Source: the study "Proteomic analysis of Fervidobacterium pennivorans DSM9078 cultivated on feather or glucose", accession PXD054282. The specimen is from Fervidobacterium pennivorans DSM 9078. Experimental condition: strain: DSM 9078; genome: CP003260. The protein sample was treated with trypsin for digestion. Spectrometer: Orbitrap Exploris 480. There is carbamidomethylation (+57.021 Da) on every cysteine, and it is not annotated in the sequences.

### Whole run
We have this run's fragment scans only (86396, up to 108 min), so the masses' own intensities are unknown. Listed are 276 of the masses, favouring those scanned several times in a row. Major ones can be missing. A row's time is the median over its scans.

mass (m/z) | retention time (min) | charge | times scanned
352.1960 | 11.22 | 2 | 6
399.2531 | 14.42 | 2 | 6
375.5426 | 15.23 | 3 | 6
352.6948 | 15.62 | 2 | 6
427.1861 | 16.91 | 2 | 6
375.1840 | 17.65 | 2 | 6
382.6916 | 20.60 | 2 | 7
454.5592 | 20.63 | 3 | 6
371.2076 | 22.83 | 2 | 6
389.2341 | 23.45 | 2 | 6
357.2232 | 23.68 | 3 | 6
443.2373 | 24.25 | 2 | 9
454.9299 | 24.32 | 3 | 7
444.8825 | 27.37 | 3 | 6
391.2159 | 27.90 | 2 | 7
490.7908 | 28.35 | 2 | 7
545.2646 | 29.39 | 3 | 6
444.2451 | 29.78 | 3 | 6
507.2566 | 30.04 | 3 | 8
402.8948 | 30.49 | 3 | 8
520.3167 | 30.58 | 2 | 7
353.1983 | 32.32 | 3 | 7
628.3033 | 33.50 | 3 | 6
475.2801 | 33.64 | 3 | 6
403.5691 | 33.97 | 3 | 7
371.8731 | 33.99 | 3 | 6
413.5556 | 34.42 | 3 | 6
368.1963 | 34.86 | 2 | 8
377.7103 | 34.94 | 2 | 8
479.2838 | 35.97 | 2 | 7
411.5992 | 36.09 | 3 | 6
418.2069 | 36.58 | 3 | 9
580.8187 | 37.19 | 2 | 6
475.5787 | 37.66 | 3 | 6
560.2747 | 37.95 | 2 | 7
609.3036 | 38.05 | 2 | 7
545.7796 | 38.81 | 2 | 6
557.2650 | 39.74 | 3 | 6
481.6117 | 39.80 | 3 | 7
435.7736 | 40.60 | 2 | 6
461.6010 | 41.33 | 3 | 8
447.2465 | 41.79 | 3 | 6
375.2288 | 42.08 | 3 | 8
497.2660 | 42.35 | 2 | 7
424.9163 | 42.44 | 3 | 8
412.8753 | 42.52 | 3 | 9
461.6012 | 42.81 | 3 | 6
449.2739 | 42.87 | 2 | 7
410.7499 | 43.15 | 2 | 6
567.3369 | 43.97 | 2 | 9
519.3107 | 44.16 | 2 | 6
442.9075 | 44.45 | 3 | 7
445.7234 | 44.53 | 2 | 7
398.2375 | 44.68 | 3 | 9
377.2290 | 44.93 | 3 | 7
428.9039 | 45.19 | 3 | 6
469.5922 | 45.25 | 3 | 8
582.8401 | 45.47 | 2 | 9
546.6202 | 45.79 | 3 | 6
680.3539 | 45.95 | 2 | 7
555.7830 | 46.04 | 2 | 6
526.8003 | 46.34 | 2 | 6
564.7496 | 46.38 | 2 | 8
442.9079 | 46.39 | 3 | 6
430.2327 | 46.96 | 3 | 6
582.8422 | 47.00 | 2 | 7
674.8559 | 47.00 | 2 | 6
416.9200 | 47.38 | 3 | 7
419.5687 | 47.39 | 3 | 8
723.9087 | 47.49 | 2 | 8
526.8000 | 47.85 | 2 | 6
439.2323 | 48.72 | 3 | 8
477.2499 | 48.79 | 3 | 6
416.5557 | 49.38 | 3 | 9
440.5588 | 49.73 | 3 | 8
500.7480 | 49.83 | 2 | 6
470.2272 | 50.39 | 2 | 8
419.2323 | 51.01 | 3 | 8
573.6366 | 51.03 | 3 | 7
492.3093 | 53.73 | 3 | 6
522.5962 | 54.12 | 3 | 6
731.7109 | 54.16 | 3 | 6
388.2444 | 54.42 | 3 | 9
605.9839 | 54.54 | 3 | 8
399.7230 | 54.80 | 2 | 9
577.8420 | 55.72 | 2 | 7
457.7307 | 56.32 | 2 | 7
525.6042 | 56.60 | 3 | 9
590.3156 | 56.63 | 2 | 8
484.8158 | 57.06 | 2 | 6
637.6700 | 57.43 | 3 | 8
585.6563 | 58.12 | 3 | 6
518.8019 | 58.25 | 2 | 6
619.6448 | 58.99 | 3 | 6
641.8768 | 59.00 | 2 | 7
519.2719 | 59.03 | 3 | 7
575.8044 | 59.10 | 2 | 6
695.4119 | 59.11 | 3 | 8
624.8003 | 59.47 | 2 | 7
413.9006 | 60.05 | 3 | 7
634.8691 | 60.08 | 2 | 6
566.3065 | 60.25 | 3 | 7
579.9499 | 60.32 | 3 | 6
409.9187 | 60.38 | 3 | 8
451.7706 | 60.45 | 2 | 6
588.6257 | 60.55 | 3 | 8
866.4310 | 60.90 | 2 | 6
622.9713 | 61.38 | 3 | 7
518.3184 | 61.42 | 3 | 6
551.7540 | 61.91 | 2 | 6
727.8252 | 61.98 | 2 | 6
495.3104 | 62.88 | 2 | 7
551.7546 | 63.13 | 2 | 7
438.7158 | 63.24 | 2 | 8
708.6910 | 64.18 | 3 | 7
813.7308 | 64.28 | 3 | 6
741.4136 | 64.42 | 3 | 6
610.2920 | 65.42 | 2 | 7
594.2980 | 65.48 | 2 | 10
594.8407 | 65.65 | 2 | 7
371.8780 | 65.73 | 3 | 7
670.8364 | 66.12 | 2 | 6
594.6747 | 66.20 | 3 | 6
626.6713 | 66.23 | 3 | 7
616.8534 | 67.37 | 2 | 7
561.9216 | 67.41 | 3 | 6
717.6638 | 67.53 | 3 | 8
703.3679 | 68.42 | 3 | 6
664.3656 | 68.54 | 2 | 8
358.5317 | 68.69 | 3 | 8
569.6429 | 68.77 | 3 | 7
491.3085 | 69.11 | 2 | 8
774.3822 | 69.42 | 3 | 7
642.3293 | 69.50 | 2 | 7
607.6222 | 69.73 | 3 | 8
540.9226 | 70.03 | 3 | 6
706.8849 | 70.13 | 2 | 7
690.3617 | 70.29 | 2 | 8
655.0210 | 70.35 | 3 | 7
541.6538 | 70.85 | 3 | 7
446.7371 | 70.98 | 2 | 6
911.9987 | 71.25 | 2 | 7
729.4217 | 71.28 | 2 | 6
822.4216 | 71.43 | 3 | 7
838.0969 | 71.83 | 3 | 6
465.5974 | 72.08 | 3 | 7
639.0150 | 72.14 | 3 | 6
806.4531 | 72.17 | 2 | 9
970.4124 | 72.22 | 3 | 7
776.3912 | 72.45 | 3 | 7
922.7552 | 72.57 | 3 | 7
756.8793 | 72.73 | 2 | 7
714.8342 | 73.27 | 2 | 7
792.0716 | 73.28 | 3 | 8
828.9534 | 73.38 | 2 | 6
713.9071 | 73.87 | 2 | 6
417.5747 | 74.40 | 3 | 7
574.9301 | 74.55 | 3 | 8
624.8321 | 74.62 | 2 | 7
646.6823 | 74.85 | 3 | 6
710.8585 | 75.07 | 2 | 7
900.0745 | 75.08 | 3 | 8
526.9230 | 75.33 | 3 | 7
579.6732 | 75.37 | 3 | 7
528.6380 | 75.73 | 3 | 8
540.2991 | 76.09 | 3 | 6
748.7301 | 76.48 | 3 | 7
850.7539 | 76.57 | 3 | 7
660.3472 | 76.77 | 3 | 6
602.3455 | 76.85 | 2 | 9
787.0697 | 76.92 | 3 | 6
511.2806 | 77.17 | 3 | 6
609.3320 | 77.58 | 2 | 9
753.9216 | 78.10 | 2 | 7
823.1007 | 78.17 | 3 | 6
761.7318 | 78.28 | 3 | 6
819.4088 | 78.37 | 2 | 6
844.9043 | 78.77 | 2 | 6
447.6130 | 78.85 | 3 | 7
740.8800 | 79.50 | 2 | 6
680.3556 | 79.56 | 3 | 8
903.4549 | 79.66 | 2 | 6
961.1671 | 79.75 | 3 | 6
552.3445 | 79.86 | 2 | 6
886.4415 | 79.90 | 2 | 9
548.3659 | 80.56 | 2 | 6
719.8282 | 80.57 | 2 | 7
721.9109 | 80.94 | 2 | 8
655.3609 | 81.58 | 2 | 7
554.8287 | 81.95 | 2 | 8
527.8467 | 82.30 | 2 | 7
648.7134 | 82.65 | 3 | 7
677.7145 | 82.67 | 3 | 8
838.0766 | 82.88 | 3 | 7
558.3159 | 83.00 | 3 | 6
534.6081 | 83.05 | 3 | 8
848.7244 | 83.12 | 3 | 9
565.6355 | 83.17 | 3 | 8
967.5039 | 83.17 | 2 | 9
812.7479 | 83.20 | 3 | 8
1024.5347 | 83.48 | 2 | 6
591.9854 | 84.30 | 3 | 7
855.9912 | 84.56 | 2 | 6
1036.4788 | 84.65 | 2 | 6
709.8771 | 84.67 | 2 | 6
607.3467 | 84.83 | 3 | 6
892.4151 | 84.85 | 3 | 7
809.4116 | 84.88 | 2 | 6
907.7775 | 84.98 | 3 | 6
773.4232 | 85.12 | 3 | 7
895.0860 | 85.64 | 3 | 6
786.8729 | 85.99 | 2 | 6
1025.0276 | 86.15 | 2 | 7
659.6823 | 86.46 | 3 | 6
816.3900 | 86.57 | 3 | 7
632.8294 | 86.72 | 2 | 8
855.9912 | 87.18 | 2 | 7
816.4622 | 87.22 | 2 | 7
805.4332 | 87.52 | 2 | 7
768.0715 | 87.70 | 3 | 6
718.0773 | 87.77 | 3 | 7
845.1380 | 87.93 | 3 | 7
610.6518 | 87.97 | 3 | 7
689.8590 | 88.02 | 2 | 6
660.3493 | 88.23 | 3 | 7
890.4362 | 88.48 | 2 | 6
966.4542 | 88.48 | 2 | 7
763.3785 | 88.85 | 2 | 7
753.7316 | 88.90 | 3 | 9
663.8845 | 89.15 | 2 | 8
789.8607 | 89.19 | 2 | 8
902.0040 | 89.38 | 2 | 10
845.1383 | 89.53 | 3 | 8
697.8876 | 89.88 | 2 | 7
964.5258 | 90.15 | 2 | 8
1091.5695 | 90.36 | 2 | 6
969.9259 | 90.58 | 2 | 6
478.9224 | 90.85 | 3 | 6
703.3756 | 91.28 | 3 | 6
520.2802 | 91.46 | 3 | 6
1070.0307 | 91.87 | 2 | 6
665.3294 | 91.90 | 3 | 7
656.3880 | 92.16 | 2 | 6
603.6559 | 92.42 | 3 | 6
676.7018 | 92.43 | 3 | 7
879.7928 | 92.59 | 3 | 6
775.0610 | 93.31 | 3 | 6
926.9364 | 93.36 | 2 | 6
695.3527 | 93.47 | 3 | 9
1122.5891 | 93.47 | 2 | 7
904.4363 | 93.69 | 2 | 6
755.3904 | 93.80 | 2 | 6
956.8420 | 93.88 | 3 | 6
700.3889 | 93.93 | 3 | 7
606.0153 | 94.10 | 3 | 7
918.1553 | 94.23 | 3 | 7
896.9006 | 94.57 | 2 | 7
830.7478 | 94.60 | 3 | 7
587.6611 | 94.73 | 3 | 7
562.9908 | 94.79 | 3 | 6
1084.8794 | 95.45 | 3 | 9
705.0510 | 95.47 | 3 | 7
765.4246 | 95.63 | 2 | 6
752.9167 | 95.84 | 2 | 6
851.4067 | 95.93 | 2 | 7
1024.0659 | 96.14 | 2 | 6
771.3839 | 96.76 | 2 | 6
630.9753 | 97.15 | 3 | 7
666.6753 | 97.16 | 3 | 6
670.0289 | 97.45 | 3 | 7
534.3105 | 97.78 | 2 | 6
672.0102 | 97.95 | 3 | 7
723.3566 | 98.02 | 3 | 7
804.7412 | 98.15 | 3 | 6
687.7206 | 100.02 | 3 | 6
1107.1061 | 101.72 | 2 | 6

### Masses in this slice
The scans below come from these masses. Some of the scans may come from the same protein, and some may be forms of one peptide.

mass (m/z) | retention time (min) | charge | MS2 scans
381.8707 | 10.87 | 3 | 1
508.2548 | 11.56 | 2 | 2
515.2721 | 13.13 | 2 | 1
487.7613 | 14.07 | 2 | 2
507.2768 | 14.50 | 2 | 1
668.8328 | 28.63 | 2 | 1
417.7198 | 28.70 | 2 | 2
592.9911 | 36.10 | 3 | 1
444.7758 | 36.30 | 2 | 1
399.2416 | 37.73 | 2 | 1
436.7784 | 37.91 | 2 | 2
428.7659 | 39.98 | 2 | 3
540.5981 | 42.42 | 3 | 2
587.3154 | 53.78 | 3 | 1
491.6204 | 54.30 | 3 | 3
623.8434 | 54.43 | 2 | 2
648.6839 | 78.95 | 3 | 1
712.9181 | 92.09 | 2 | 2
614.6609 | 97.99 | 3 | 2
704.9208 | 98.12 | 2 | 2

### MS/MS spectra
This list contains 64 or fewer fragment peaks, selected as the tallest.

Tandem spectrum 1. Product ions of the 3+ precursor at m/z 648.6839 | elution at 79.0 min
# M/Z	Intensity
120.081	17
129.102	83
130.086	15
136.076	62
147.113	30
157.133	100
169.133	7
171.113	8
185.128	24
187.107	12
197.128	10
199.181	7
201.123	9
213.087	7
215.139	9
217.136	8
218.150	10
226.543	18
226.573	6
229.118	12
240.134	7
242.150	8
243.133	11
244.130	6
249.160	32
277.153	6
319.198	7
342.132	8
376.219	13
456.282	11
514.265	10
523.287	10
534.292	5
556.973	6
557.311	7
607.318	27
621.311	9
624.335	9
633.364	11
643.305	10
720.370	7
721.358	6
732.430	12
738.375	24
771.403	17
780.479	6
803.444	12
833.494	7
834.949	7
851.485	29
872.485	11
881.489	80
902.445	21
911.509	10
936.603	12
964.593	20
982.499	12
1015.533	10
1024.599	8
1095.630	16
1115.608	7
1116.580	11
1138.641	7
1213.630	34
Best match: ETELLEIEQQLDQKVK as its M+1 isotope
Estimated confidence: low
Assignments: {"y1-H2O": 129.102, "y1": 147.113, "y1-NH3": 130.086, "b3-H2O": 342.132, "b2-H2O": 213.087, "y9": 1115.608}

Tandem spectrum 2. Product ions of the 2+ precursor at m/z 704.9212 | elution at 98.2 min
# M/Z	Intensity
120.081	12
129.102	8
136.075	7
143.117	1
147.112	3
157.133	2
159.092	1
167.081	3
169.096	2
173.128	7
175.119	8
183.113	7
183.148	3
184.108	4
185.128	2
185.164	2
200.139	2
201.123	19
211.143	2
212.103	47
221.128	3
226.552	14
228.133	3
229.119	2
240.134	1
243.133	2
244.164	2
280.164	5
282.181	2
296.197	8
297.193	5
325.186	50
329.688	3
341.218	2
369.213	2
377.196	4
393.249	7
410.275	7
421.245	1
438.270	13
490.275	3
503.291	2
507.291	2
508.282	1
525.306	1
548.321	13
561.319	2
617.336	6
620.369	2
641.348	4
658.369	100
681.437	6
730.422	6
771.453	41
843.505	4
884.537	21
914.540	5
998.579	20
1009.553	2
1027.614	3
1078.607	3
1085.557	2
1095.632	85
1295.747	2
Best match: ISIPNILPAIAMR
Estimated confidence: very high
Assignments: {"y6": 658.369, "y10": 1095.632, "int(IPN)": 325.186, "int(PN)": 212.103, "y7": 771.453, "y8": 884.537, "y9": 998.579, "b2": 201.123, "int(IPNI)": 438.270, "y10++": 548.321, "b3-H2O": 296.197, "y1": 175.119, "a2": 173.128, "b2-H2O": 183.113, "b4-H2O": 393.249, "int(PN-CO)": 184.108, "y6-NH3": 641.348, "y3": 377.196, "int(NI)": 228.133, "int(IP-CO)": 183.148, "y4": 490.275, "y10-NH3": 1078.607, "y6++": 329.688, "y5": 561.319, "int(NI-CO)": 200.139, "b5-H2O": 507.291, "y12": 1295.747, "int(IP)": 211.143, "int(NIL)": 341.218, "int(AI-CO)": 157.133, "int(LPA)": 282.181, "int(PA)": 169.096, "int(AI)": 185.128, "b5": 525.306}

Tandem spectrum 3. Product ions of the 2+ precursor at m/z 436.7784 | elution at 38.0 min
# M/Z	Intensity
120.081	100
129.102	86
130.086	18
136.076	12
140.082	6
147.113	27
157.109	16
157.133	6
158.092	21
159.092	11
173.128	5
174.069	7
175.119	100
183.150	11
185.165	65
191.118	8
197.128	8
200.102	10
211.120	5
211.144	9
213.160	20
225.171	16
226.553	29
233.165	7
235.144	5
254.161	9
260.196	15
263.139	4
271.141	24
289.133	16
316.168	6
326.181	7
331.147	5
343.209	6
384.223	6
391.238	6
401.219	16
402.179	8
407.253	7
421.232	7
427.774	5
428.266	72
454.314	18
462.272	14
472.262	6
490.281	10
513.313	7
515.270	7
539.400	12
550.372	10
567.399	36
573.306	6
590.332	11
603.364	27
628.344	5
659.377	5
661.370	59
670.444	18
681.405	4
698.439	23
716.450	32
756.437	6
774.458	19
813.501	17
Best match: RLIALMR
Estimated confidence: very high
Assignments: {"y1": 175.119, "prec-NH3++": 428.266, "b5": 567.399, "y6": 716.450, "y5": 603.364, "b6": 698.439, "y1-NH3": 158.092, "b4": 454.314, "a6": 670.444, "y1-H2O": 157.109, "y2-NH3": 289.133, "a5": 539.400, "b5-NH3": 550.372, "y4": 490.281, "int(ALM)": 316.168, "prec-H2O++": 427.774, "b6-NH3": 681.405}

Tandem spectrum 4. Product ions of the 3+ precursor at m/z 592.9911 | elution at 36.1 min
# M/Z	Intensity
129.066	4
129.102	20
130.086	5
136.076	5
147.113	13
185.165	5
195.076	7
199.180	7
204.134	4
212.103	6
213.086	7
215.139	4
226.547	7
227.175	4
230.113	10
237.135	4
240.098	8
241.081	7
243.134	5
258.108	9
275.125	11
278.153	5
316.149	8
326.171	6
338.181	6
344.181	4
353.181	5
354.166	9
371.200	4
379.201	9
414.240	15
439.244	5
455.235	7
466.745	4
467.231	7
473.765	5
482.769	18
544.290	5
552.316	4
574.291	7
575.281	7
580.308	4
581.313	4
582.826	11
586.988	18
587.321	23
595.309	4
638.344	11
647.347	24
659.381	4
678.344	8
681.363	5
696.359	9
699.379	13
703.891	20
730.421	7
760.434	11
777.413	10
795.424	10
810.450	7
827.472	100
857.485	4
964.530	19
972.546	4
Best match: QELLETVHPANRLEK
Estimated confidence: very high
Assignments: {"y7": 827.472, "y11++": 647.347, "prec-NH3+++": 587.321, "y1-H2O": 129.102, "y12++": 703.891, "y8": 964.530, "y8++": 482.769, "prec-H2O+++": 586.988, "y7++": 414.240, "y1": 147.113, "y13++": 760.434, "y10++": 582.826, "y11-H2O++": 638.344, "b7-H2O": 795.424, "a2": 230.113, "b3-NH3": 354.166, "b2": 258.108, "b6-H2O": 696.359, "b2-H2O": 240.098, "y7-NH3": 810.450, "int(LL-CO)": 199.180, "b2-NH3": 241.081, "y6": 730.421, "int(TVH)": 338.181, "int(LET-H2O)": 326.171, "int(PANR)": 439.244, "y8-H2O++": 473.765, "int(EL)": 243.134, "int(PANRLE)": 681.363, "b3-H2O": 353.181, "y1-NH3": 130.086, "b8-H2O++": 466.745, "b5-H2O": 595.309, "int(EL-CO)": 215.139, "int(LET)": 344.181, "int(LL)": 227.175, "int(VH)": 237.135, "y5": 659.381}

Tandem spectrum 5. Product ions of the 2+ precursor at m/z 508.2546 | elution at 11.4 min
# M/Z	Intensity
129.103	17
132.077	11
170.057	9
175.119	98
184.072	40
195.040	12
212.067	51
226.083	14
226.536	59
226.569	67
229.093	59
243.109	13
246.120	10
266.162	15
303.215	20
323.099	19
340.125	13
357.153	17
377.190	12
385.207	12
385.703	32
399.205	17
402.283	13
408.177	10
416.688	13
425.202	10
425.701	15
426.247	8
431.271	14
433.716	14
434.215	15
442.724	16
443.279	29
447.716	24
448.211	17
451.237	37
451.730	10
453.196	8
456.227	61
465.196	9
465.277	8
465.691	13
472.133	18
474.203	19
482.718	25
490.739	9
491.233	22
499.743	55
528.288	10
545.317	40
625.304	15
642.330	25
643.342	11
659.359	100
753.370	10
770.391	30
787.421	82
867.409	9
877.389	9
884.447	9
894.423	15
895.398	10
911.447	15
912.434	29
Best match: NNQNNQKR
Estimated confidence: very high
Assignments: {"y5": 659.359, "y1": 175.119, "y6": 787.421, "b2": 229.093, "prec-NH3++": 499.743, "b2-NH3": 212.067, "y4": 545.317, "y7++": 451.237, "y6-NH3++": 385.703, "y6-NH3": 770.391, "y5-NH3": 642.330, "y2": 303.215, "b3": 357.153, "y7-NH3++": 442.724, "y3": 431.271, "int(NQ)": 243.109, "b3-NH3": 340.125, "y4-NH3": 528.288, "y7-NH3": 884.447}

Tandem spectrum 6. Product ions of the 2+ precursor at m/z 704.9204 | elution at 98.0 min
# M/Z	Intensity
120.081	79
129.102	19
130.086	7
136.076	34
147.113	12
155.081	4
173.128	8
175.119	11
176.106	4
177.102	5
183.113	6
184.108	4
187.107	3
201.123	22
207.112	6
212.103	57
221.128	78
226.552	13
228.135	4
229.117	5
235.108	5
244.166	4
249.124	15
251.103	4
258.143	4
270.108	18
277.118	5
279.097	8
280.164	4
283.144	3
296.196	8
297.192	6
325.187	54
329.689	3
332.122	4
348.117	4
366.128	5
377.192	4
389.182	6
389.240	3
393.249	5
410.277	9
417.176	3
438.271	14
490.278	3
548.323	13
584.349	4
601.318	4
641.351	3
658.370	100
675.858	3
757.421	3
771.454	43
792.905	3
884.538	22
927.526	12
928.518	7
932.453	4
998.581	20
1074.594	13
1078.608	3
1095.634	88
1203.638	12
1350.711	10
The same precursor as scan 2 and at about the same time. Recurring here: that scan's y4, y6, y6++, y7, y8, y9, y10 and y10++.
Best match: ISIPNILPAIAMR
Estimated confidence: very high
Assignments: {"y6": 658.370, "y10": 1095.634, "int(IPN)": 325.187, "y7": 771.454, "y8": 884.538, "b2": 201.123, "y9": 998.581, "int(IPNI)": 438.271, "y10++": 548.323, "y1": 175.119, "a2": 173.128, "b3-H2O": 296.196, "b2-H2O": 183.113, "b4-H2O": 393.249, "y3": 377.192, "y6++": 329.689, "y4": 490.278, "y10-NH3": 1078.608}
Likely also present: TFYDSFFEFGLRPDIEK [z=3] - y1 147.113, b2 249.124, y3 389.240, y5 601.318, y6 757.421, y8 927.526, y9 1074.594, y10 1203.638, y11 1350.711

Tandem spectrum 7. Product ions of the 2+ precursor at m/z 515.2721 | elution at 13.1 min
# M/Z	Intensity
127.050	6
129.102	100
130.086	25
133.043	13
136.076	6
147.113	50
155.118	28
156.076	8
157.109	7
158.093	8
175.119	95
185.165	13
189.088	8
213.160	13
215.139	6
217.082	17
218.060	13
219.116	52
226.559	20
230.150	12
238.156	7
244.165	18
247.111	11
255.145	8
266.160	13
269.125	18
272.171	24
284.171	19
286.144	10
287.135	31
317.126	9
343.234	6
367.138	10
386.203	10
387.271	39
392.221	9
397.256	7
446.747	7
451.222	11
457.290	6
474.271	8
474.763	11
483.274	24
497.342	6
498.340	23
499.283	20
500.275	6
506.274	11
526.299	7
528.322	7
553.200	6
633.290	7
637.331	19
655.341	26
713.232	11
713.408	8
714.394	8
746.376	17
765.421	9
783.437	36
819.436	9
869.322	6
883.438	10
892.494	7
Best match: M[+15.9949]VKEELHK
Estimated confidence: very high
Assignments: {"y1-H2O": 129.102, "a2": 219.116, "y1": 147.113, "y6": 783.437, "y5": 655.341, "y1-NH3": 130.086, "prec-CH4SO++": 483.274, "y5-H2O": 637.331, "y2": 284.171, "b6": 746.376, "y2-H2O": 266.160, "b2": 247.111, "b7": 883.438, "b7-CH4SO": 819.436, "y6-H2O": 765.421, "y6++": 392.221, "b5": 633.290, "y4": 526.299, "y3": 397.256, "int(KEEL)": 500.275}

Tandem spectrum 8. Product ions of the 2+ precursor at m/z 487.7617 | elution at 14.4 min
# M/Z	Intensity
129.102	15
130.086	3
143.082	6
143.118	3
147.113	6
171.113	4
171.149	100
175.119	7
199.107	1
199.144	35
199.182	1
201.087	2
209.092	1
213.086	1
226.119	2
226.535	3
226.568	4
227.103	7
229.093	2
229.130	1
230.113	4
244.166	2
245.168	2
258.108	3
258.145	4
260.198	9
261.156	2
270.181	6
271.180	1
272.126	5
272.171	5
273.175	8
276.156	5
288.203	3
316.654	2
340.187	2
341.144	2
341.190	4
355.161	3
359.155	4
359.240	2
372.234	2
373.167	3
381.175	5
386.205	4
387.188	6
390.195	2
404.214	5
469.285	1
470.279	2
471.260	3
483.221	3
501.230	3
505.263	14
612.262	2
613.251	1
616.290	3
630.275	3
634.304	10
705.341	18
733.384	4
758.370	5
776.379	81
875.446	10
Best match: KNEVDLEK
Estimated confidence: low
Assignments: {"y1-H2O": 129.102, "y1": 147.113, "y2": 276.156, "y2-H2O": 258.145, "y1-NH3": 130.086, "b3-NH3": 355.161, "b4": 471.260, "b2-NH3": 226.119}

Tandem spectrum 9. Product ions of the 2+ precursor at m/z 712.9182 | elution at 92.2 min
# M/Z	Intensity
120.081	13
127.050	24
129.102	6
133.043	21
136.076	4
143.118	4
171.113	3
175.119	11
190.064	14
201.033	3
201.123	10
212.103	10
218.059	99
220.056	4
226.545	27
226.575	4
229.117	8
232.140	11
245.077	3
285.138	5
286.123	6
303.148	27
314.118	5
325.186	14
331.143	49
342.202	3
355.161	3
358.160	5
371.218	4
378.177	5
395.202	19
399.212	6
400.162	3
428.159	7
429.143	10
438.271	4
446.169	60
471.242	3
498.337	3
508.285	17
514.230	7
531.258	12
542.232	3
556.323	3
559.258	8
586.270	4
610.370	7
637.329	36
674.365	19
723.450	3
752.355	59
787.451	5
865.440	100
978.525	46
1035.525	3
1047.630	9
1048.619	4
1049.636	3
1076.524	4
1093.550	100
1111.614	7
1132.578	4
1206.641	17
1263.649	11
Against scan 2, this peptide measures about 15.99 Da heavier. Recurring here: that scan's b2 and y1. Moved by the same mass, divided by the ion's charge: scan 2's y6 to 674.365, y7 to 787.451, y10 to 1111.614, y10++ to 556.323.
Best match: ISIPNILPAIAM[+15.9949]R
Estimated confidence: high
Assignments: {"y6": 674.365, "y1": 175.119, "b2": 201.123, "y10-CH4SO": 1047.630, "y6-CH4SO": 610.370, "y10": 1111.614, "y7": 787.451, "y7-CH4SO": 723.450, "y10++": 556.323}
Likely also present: CGIDIIDEIYGR [z=2] - b2 218.059, y2 232.140, b3 331.143, y3 395.202, b4 446.169, y4 508.285, b5 559.258, y5 637.329, y6 752.355, y7 865.440, y8 978.525, y9 1093.550, y10 1206.641

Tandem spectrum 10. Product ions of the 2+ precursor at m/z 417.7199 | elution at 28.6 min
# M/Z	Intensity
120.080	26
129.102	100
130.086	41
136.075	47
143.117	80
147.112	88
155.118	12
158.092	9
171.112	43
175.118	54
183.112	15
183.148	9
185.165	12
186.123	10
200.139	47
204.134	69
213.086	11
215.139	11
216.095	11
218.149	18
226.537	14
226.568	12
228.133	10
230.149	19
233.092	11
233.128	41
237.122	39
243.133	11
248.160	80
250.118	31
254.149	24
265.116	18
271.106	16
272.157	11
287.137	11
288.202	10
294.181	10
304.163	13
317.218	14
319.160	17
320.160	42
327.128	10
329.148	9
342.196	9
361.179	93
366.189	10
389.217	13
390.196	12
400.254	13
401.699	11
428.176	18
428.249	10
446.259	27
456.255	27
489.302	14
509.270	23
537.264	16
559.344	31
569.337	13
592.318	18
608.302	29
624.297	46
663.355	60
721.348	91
Best match: LPDNTFK
Estimated confidence: high
Assignments: {"y1-H2O": 129.102, "y6++": 361.179, "y6": 721.348, "y1": 147.112, "y5": 624.297, "y1-NH3": 130.086, "imm. F": 120.080, "y4": 509.270, "int(PDNT)": 428.176, "int(PDN)": 327.128, "y2": 294.181, "a2": 183.148}

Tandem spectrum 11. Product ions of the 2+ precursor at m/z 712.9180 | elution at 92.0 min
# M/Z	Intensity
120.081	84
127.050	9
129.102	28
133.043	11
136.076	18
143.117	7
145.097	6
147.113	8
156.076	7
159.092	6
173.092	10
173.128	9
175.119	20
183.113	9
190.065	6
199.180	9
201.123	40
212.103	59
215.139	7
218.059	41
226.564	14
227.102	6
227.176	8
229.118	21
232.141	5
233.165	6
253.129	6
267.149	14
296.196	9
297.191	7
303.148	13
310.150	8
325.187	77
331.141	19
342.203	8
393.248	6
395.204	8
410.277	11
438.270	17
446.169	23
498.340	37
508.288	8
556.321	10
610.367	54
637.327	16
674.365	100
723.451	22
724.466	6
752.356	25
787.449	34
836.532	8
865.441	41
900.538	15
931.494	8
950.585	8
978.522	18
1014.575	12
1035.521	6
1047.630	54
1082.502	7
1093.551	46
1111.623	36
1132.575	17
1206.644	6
The same precursor as scan 9 and at about the same time. The peaks in common include scan 9's b2, y1, y6, y7, y10 and y10++.
Best match: ISIPNILPAIAM[+15.9949]R
Estimated confidence: very high
Assignments: {"y6": 674.365, "int(IPN)": 325.187, "y10-CH4SO": 1047.630, "y6-CH4SO": 610.367, "b2": 201.123, "y10": 1111.623, "y7": 787.449, "y7-CH4SO": 723.451, "y1": 175.119, "int(IPNI)": 438.270, "y8": 900.538, "y9": 1014.575, "y10++": 556.321, "b3-H2O": 296.196, "a2": 173.128, "b2-H2O": 183.113, "y8-CH4SO": 836.532, "b4-H2O": 393.248}
Likely also present: CGIDIIDEIYGR [z=2] - b2 218.059, y2 232.141, b3 331.141, y3 395.204, b4 446.169, y4 508.288, y5 637.327, y6 752.356, y7 865.441, y8 978.522, y9 1093.551, y10 1206.644

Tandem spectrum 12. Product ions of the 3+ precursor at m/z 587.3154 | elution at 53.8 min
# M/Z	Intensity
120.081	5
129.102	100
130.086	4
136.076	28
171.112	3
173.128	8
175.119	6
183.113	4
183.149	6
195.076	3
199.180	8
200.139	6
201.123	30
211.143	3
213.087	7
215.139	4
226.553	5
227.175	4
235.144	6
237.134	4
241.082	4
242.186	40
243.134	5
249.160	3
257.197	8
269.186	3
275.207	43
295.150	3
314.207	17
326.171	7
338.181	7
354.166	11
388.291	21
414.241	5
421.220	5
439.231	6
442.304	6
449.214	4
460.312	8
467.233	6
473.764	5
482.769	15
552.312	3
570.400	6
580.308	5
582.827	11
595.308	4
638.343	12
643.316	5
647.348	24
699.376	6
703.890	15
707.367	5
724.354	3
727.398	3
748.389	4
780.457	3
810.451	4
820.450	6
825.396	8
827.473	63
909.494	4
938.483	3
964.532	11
Compared with scan 4, the neutral mass is about 17.03 Da lighter. The peaks in common include that scan's y7, y7++, y8, y8++, y10++, y11++ and y12++. Shifted by that mass: scan 4's b2 to 241.082.
Best match: [-17.0265]-QELLETVHPANRLEK
Estimated confidence: high
Assignments: {"y1-H2O": 129.102, "y7": 827.473, "y11++": 647.348, "y8++": 482.769, "y12++": 703.890, "y11-H2O++": 638.343, "b3": 354.166, "y8": 964.532, "y10++": 582.827, "int(TVH)": 338.181, "a3": 326.171, "a2": 213.087, "b8++": 467.233, "y7++": 414.241, "y8-H2O++": 473.764, "b2": 241.082, "y1-NH3": 130.086, "y7-NH3": 810.451}

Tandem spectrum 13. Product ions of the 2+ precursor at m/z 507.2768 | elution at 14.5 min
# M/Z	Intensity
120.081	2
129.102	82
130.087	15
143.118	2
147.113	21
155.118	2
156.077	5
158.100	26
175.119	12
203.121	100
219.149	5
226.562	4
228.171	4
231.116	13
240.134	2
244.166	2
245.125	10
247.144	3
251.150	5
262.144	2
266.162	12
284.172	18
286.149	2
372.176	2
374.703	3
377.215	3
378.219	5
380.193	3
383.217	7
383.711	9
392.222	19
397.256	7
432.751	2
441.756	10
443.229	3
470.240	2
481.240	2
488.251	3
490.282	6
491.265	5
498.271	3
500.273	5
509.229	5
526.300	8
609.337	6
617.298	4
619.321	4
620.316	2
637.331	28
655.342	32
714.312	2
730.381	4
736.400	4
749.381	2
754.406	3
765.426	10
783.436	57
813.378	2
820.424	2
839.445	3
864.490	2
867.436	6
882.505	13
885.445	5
Relative to scan 7, this peptide measures about 15.99 Da lighter. Shared peaks include that scan's y1, y2, y3, y4, y5, y6 and y6++. Moved by the same mass: that scan's b2 to 231.116, b5 to 617.298, b6 to 730.381, b7 to 867.436.
Best match: MVKEELHK
Estimated confidence: very high
Assignments: {"a2": 203.121, "y1-H2O": 129.102, "y6": 783.436, "y5": 655.342, "y5-H2O": 637.331, "y1": 147.113, "y6++": 392.222, "y2": 284.172, "y1-NH3": 130.087, "b2": 231.116, "y7": 882.505, "y2-H2O": 266.162, "y6-H2O": 765.426, "y7++": 441.756, "y6-NH3++": 383.711, "y4": 526.300, "y3": 397.256, "y6-H2O++": 383.217, "b7": 867.436, "int(LH)": 251.150, "int(KEEL)": 500.273, "int(VK)": 228.171, "b6": 730.381, "b5": 617.298, "prec-H2O++": 498.271, "int(ELH)": 380.193, "a7": 839.445, "b4": 488.251, "y7-H2O": 864.490, "y7-H2O++": 432.751, "int(EEL)": 372.176, "b4-H2O": 470.240}

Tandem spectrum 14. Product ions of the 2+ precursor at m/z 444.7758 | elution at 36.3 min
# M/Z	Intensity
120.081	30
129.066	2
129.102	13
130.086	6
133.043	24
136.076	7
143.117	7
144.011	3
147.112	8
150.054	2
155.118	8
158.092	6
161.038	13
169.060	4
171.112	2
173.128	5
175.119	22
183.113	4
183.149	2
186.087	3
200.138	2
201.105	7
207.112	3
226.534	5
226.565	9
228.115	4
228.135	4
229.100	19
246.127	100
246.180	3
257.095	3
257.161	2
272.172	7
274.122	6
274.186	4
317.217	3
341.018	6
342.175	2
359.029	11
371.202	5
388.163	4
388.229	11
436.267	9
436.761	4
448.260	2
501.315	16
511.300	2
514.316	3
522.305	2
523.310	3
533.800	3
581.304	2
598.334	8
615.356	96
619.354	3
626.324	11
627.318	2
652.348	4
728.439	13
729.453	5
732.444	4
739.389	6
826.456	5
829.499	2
Relative to scan 3, this peptide measures about 15.99 Da heavier. Shared peaks include scan 3's y1. Moved by the same mass: that scan's y5 to 619.354, y6 to 732.444.
Best match: RLIALM[+15.9949]R
Estimated confidence: high
Assignments: {"y1": 175.119, "prec-NH3++": 436.267, "y1-NH3": 158.092, "y6": 732.444, "y5": 619.354}
Likely also present: CINLNVR [z=2] - b2 274.122, y2 274.186, b3 388.163, y3 388.229, y4 501.315, y5 615.356, y6 728.439

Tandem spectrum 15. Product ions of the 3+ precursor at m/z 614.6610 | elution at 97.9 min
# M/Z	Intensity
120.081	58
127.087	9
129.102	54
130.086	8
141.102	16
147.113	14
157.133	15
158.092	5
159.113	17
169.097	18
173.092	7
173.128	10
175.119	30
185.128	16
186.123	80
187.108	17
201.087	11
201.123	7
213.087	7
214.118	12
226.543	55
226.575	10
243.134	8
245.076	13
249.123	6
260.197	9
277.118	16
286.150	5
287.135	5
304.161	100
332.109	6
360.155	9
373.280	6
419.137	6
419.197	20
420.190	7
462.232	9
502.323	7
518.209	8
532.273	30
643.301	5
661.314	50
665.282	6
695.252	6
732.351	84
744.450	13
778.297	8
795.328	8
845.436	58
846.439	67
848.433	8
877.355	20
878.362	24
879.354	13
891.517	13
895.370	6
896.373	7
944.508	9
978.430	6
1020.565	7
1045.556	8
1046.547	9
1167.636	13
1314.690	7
Best match: NVGEKFFEFELEILK
Estimated confidence: very high
Assignments: {"a2": 186.123, "imm. F": 120.081, "y1-H2O": 129.102, "y1": 147.113, "y7": 891.517, "y9": 1167.636, "y6": 744.450, "b2": 214.118, "int(GEKF)": 462.232, "y2": 260.197, "b14++": 848.433, "y1-NH3": 130.086, "y10": 1314.690, "y8": 1020.565, "y4": 502.323, "y3": 373.280}
Likely also present: VSSDEFETVLAELDER [z=3] - y1 175.119, b2 187.108, y2 304.161, b5 518.209, y4 532.273, y5 661.314, y6 732.351, y7 845.436, b8 895.370, y8 944.508, y9 1045.556

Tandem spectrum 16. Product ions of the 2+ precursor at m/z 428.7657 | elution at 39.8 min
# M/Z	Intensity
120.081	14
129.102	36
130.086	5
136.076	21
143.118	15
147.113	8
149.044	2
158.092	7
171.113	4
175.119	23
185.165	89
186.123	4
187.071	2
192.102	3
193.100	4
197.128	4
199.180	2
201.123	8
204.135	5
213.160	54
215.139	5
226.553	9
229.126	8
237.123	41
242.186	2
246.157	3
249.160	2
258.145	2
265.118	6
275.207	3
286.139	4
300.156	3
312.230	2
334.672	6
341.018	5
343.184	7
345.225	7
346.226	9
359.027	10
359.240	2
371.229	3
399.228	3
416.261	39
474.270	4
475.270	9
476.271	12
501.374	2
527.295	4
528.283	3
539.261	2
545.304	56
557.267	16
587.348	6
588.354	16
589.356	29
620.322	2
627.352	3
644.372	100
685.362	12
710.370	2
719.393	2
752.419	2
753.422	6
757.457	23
Best match: VLVEGIAR
Estimated confidence: very high
Assignments: {"y6": 644.372, "a2": 185.165, "y5": 545.304, "b2": 213.160, "y4": 416.261, "y7": 757.457, "y1": 175.119, "int(GI-CO)": 143.118, "y1-NH3": 158.092, "y5-H2O": 527.295, "int(VEG)": 286.139, "int(GI)": 171.113, "y2": 246.157, "y5-NH3": 528.283, "int(EGI)": 300.156, "y6-NH3": 627.352, "y3": 359.240, "int(EG)": 187.071, "b3": 312.230}

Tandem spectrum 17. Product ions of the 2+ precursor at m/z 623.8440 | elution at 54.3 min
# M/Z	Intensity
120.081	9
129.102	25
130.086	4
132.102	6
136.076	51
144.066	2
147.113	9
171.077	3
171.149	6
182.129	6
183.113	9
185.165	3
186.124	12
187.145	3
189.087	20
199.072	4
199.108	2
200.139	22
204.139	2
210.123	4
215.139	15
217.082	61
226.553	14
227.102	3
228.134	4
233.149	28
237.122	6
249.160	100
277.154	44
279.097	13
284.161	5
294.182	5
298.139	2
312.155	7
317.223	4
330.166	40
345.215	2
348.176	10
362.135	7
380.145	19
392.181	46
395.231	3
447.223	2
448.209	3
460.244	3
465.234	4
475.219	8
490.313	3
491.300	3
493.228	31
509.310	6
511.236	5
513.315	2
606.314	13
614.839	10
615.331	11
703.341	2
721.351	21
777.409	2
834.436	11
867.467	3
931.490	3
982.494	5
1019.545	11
Relative to scan 10, this peptide measures about 412.25 Da heavier. Recurring here: scan 10's y1, y2 and y6.
Best match: QVGKLPDNTFK
Estimated confidence: very high
Assignments: {"y2-NH3": 277.154, "y1-H2O": 129.102, "a2": 200.139, "y6": 721.351, "prec-NH3++": 615.331, "y9": 1019.545, "y7": 834.436, "prec-H2O++": 614.839, "y1": 147.113, "imm. F": 120.081, "b5-NH3": 509.310, "y2": 294.182, "y1-NH3": 130.086, "b2": 228.134, "b2-H2O": 210.123, "y3": 395.231, "y6-H2O": 703.341}

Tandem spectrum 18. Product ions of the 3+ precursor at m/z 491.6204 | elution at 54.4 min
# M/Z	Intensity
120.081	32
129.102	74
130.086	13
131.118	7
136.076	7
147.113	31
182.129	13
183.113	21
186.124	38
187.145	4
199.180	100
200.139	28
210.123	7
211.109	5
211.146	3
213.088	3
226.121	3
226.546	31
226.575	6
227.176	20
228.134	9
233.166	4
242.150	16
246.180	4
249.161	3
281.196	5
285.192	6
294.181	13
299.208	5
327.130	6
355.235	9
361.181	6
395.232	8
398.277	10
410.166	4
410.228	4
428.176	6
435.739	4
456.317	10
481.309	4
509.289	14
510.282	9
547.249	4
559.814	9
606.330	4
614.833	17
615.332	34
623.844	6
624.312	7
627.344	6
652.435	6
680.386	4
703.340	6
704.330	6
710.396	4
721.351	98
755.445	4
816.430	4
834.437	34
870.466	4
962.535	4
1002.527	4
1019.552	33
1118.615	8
Relative to scan 17, the neutral mass is about 226.17 Da heavier. Recurring here: scan 17's y1, y2, y3, y6, y7 and y9.
Best match: IIQVGKLPDNTFK
Estimated confidence: very high
Assignments: {"a2": 199.180, "y6": 721.351, "y1-H2O": 129.102, "int(GK)": 186.124, "y7": 834.437, "y11-NH3++": 615.332, "y9": 1019.552, "imm. F": 120.081, "y1": 147.113, "int(QV-CO)": 200.139, "b2": 227.176, "y11-H2O++": 614.833, "int(IQ)": 242.150, "y1-NH3": 130.086, "y2": 294.181, "int(VGKL)": 398.277, "y9++": 510.282, "b3": 355.235, "y10++": 559.814, "int(QV)": 228.134, "y3": 395.232, "y10": 1118.615, "int(PDN)": 327.130, "int(PDNT)": 428.176, "y11++": 623.844, "y6-H2O": 703.340, "int(VGK)": 285.192, "y6-NH3": 704.330, "y6++": 361.181, "int(GKL)": 299.208, "y9-NH3": 1002.527, "y12++": 680.386, "y8": 962.535, "y7-H2O": 816.430, "int(PD)": 213.088, "int(LP)": 211.146}

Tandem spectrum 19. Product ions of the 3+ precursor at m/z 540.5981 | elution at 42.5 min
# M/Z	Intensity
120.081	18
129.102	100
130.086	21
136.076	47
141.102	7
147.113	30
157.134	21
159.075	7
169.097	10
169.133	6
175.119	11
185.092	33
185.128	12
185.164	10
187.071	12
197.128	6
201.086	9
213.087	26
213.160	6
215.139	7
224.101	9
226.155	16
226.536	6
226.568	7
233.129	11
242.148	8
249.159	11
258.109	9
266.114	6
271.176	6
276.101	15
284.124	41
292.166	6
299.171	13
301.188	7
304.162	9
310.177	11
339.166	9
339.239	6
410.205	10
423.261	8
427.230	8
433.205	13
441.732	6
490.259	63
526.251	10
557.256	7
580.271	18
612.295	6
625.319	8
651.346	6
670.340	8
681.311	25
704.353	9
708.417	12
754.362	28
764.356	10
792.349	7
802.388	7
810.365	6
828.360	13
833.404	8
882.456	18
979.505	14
Best match: DPAIEDPKESDLYK
Estimated confidence: very high
Assignments: {"y1-H2O": 129.102, "y8++": 490.259, "imm. Y": 136.076, "b3": 284.124, "a2": 185.092, "y1": 147.113, "y6": 754.362, "b2": 213.087, "int(AI-CO)": 157.134, "y1-NH3": 130.086, "y7": 882.456, "int(PK)": 226.155, "y8": 979.505, "int(AI)": 185.128, "y2": 310.177, "int(PA)": 169.097, "b5": 526.251, "y12++": 704.353, "int(PKESDL)": 670.340, "y5": 625.319, "y3": 423.261, "int(PKESD)": 557.256, "int(PA-CO)": 141.102, "y2-H2O": 292.166, "b3-H2O": 266.114, "y7++": 441.732, "y10++": 612.295}

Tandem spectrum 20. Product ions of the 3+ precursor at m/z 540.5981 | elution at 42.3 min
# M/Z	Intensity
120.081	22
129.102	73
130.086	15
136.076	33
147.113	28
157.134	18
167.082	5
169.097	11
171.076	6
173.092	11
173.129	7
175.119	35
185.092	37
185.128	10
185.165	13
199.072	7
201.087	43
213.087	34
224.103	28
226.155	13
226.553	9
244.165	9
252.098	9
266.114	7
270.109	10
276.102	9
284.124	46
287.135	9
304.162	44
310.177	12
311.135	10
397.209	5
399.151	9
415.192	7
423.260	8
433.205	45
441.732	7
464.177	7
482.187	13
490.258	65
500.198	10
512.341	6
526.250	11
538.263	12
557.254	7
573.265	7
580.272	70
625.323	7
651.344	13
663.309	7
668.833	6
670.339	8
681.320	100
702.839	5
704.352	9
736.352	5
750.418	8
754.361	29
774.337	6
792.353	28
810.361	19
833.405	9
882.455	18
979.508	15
Same precursor as scan 19 and at about the same time. Shared peaks include that scan's y3, y5, y6, y7, y7++, y8, y8++ and y12++.
Best match: DPAIEDPKESDLYK
Estimated confidence: very high
Assignments: {"y1-H2O": 129.102, "y8++": 490.258, "b3": 284.124, "y5-H2O++": 304.162, "a2": 185.092, "b2": 213.087, "imm. Y": 136.076, "y6": 754.361, "y1": 147.113, "y7": 882.455, "y1-NH3": 130.086, "y8": 979.508, "y2": 310.177, "b5": 526.250, "y12++": 704.352, "int(PKESDL)": 670.339, "y3": 423.260, "b3-H2O": 266.114, "y5": 625.323, "y7++": 441.732, "int(PKESD)": 557.254, "y11++": 668.833, "b4": 397.209, "y6-H2O": 736.352}

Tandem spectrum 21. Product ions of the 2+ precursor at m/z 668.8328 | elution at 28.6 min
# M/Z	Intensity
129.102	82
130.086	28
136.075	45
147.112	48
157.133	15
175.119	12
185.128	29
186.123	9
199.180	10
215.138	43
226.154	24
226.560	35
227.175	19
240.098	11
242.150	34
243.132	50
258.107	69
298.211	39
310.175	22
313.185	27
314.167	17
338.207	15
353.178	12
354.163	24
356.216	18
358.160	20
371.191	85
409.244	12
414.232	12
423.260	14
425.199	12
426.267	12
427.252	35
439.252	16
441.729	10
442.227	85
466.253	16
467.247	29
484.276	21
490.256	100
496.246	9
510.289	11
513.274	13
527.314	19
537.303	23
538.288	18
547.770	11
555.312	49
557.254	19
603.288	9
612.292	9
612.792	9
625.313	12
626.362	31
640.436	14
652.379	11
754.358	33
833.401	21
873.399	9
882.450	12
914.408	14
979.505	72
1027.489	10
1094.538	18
Against scan 19, the neutral mass is about 283.12 Da lighter. The peaks in common include that scan's y3, y5, y6, y7, y7++, y8, y8++ and y10++. Shifted by that mass: that scan's b5 to 243.132 (b2 here).
Best match: IEDPKESDLYK
Estimated confidence: very high
Assignments: {"y8++": 490.256, "int(PKES)": 442.227, "y1-H2O": 129.102, "y8": 979.505, "b2": 243.132, "y1": 147.112, "imm. Y": 136.075, "a2": 215.138, "y6": 754.358, "y1-NH3": 130.086, "y2": 310.175, "b3": 358.160, "int(PKESD)": 557.254, "y4": 538.288, "y9": 1094.538, "b8": 914.408, "y3": 423.260, "y7": 882.450, "y5": 625.313, "y9++": 547.770, "y7++": 441.729, "b9": 1027.489, "y10++ iso1": 612.792, "y10-H2O++": 603.288, "y10++": 612.292}

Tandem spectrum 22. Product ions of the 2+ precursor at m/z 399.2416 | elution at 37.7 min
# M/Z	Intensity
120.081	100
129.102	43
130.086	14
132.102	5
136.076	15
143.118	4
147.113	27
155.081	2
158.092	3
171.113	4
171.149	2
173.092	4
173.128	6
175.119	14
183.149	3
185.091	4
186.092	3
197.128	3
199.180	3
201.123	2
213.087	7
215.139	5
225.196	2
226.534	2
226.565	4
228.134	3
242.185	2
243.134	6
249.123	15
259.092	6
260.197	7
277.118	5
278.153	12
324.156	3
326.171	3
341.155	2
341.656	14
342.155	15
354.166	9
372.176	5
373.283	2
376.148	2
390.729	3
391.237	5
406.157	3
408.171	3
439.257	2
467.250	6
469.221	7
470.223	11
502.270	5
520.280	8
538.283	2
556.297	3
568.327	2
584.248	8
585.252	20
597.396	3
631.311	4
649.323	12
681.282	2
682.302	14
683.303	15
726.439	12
Best match: no peptide assigned

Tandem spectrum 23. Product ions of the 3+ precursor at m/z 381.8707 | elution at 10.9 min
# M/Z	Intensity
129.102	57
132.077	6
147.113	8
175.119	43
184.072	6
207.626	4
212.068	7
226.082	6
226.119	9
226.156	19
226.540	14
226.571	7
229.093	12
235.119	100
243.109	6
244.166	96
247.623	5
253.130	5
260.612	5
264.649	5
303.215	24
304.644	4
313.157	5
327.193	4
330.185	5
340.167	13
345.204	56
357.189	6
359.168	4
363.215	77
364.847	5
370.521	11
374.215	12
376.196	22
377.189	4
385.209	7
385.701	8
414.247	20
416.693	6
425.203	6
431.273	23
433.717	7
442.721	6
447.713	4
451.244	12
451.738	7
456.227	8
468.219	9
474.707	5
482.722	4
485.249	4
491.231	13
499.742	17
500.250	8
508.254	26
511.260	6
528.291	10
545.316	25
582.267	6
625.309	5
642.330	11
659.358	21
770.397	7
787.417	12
Relative to scan 5, this peptide measures about 128.10 Da heavier. Shared peaks include that scan's y1, y2, y3, y4, y5 and y6. Moved by the same mass: that scan's b2 to 357.189 (b3 here), b3 to 485.249 (b4 here).
Best match: KNNQNNQKR
Estimated confidence: very high
Assignments: {"y1": 175.119, "y8++": 508.254, "y4": 545.316, "y2": 303.215, "y3": 431.273, "prec-NH3+++": 376.196, "y5": 659.358, "y3-NH3": 414.247, "y8-NH3++": 499.742, "y6": 787.417, "y5-NH3": 642.330, "y4-NH3": 528.291, "b4-NH3": 468.219, "b2-NH3": 226.119, "y6-NH3++": 385.701, "y6-NH3": 770.397, "b5-NH3": 582.267, "y7-NH3++": 442.721, "b3": 357.189, "y4-NH3++": 264.649, "y5++": 330.185, "y3-NH3++": 207.626, "b4": 485.249}

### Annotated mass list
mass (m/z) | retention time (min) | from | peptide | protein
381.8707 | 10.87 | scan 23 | KNNQNNQKR | lon
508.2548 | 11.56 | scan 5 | NNQNNQKR | lon
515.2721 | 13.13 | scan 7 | M[+15.9949]VKEELHK | lon
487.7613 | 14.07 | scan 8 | KNEVDLEK (uncertain) | a variant or close relative of lon, if the peptide is right
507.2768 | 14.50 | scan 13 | MVKEELHK | lon
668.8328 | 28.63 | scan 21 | IEDPKESDLYK | lon
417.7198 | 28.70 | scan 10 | LPDNTFK | lon
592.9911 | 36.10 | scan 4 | QELLETVHPANRLEK | lon
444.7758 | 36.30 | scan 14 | RLIALM[+15.9949]R | lon
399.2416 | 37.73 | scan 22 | unknown | -
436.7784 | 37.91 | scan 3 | RLIALMR | lon
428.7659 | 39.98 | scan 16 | VLVEGIAR | lon
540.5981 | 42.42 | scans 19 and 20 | DPAIEDPKESDLYK | lon
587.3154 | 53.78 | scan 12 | [-17.0265]-QELLETVHPANRLEK | lon
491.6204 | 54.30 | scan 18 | IIQVGKLPDNTFK | lon
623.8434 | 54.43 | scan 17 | QVGKLPDNTFK | lon
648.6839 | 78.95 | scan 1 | ETELLEIEQQLDQKVK as its M+1 isotope (uncertain) | lon, if the peptide is right
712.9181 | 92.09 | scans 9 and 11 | ISIPNILPAIAM[+15.9949]R | lon
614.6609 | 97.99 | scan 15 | NVGEKFFEFELEILK | lon
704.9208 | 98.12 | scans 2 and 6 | ISIPNILPAIAMR | lon

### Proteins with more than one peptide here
- Scans 2, 3, 4, 5, 6, 7, 9, 10, 11, 12, 13, 14, 15, 16, 17, 18, 19, 20, 21 and 23: 13 peptides of Lon protease (lon, H9UA14). These scans cover residues 7-15, 31-43, 85-98, 105-125, 131-145, 153-167 and 208-222 of its 822 residues. Scans 1 and 8 may belong here too.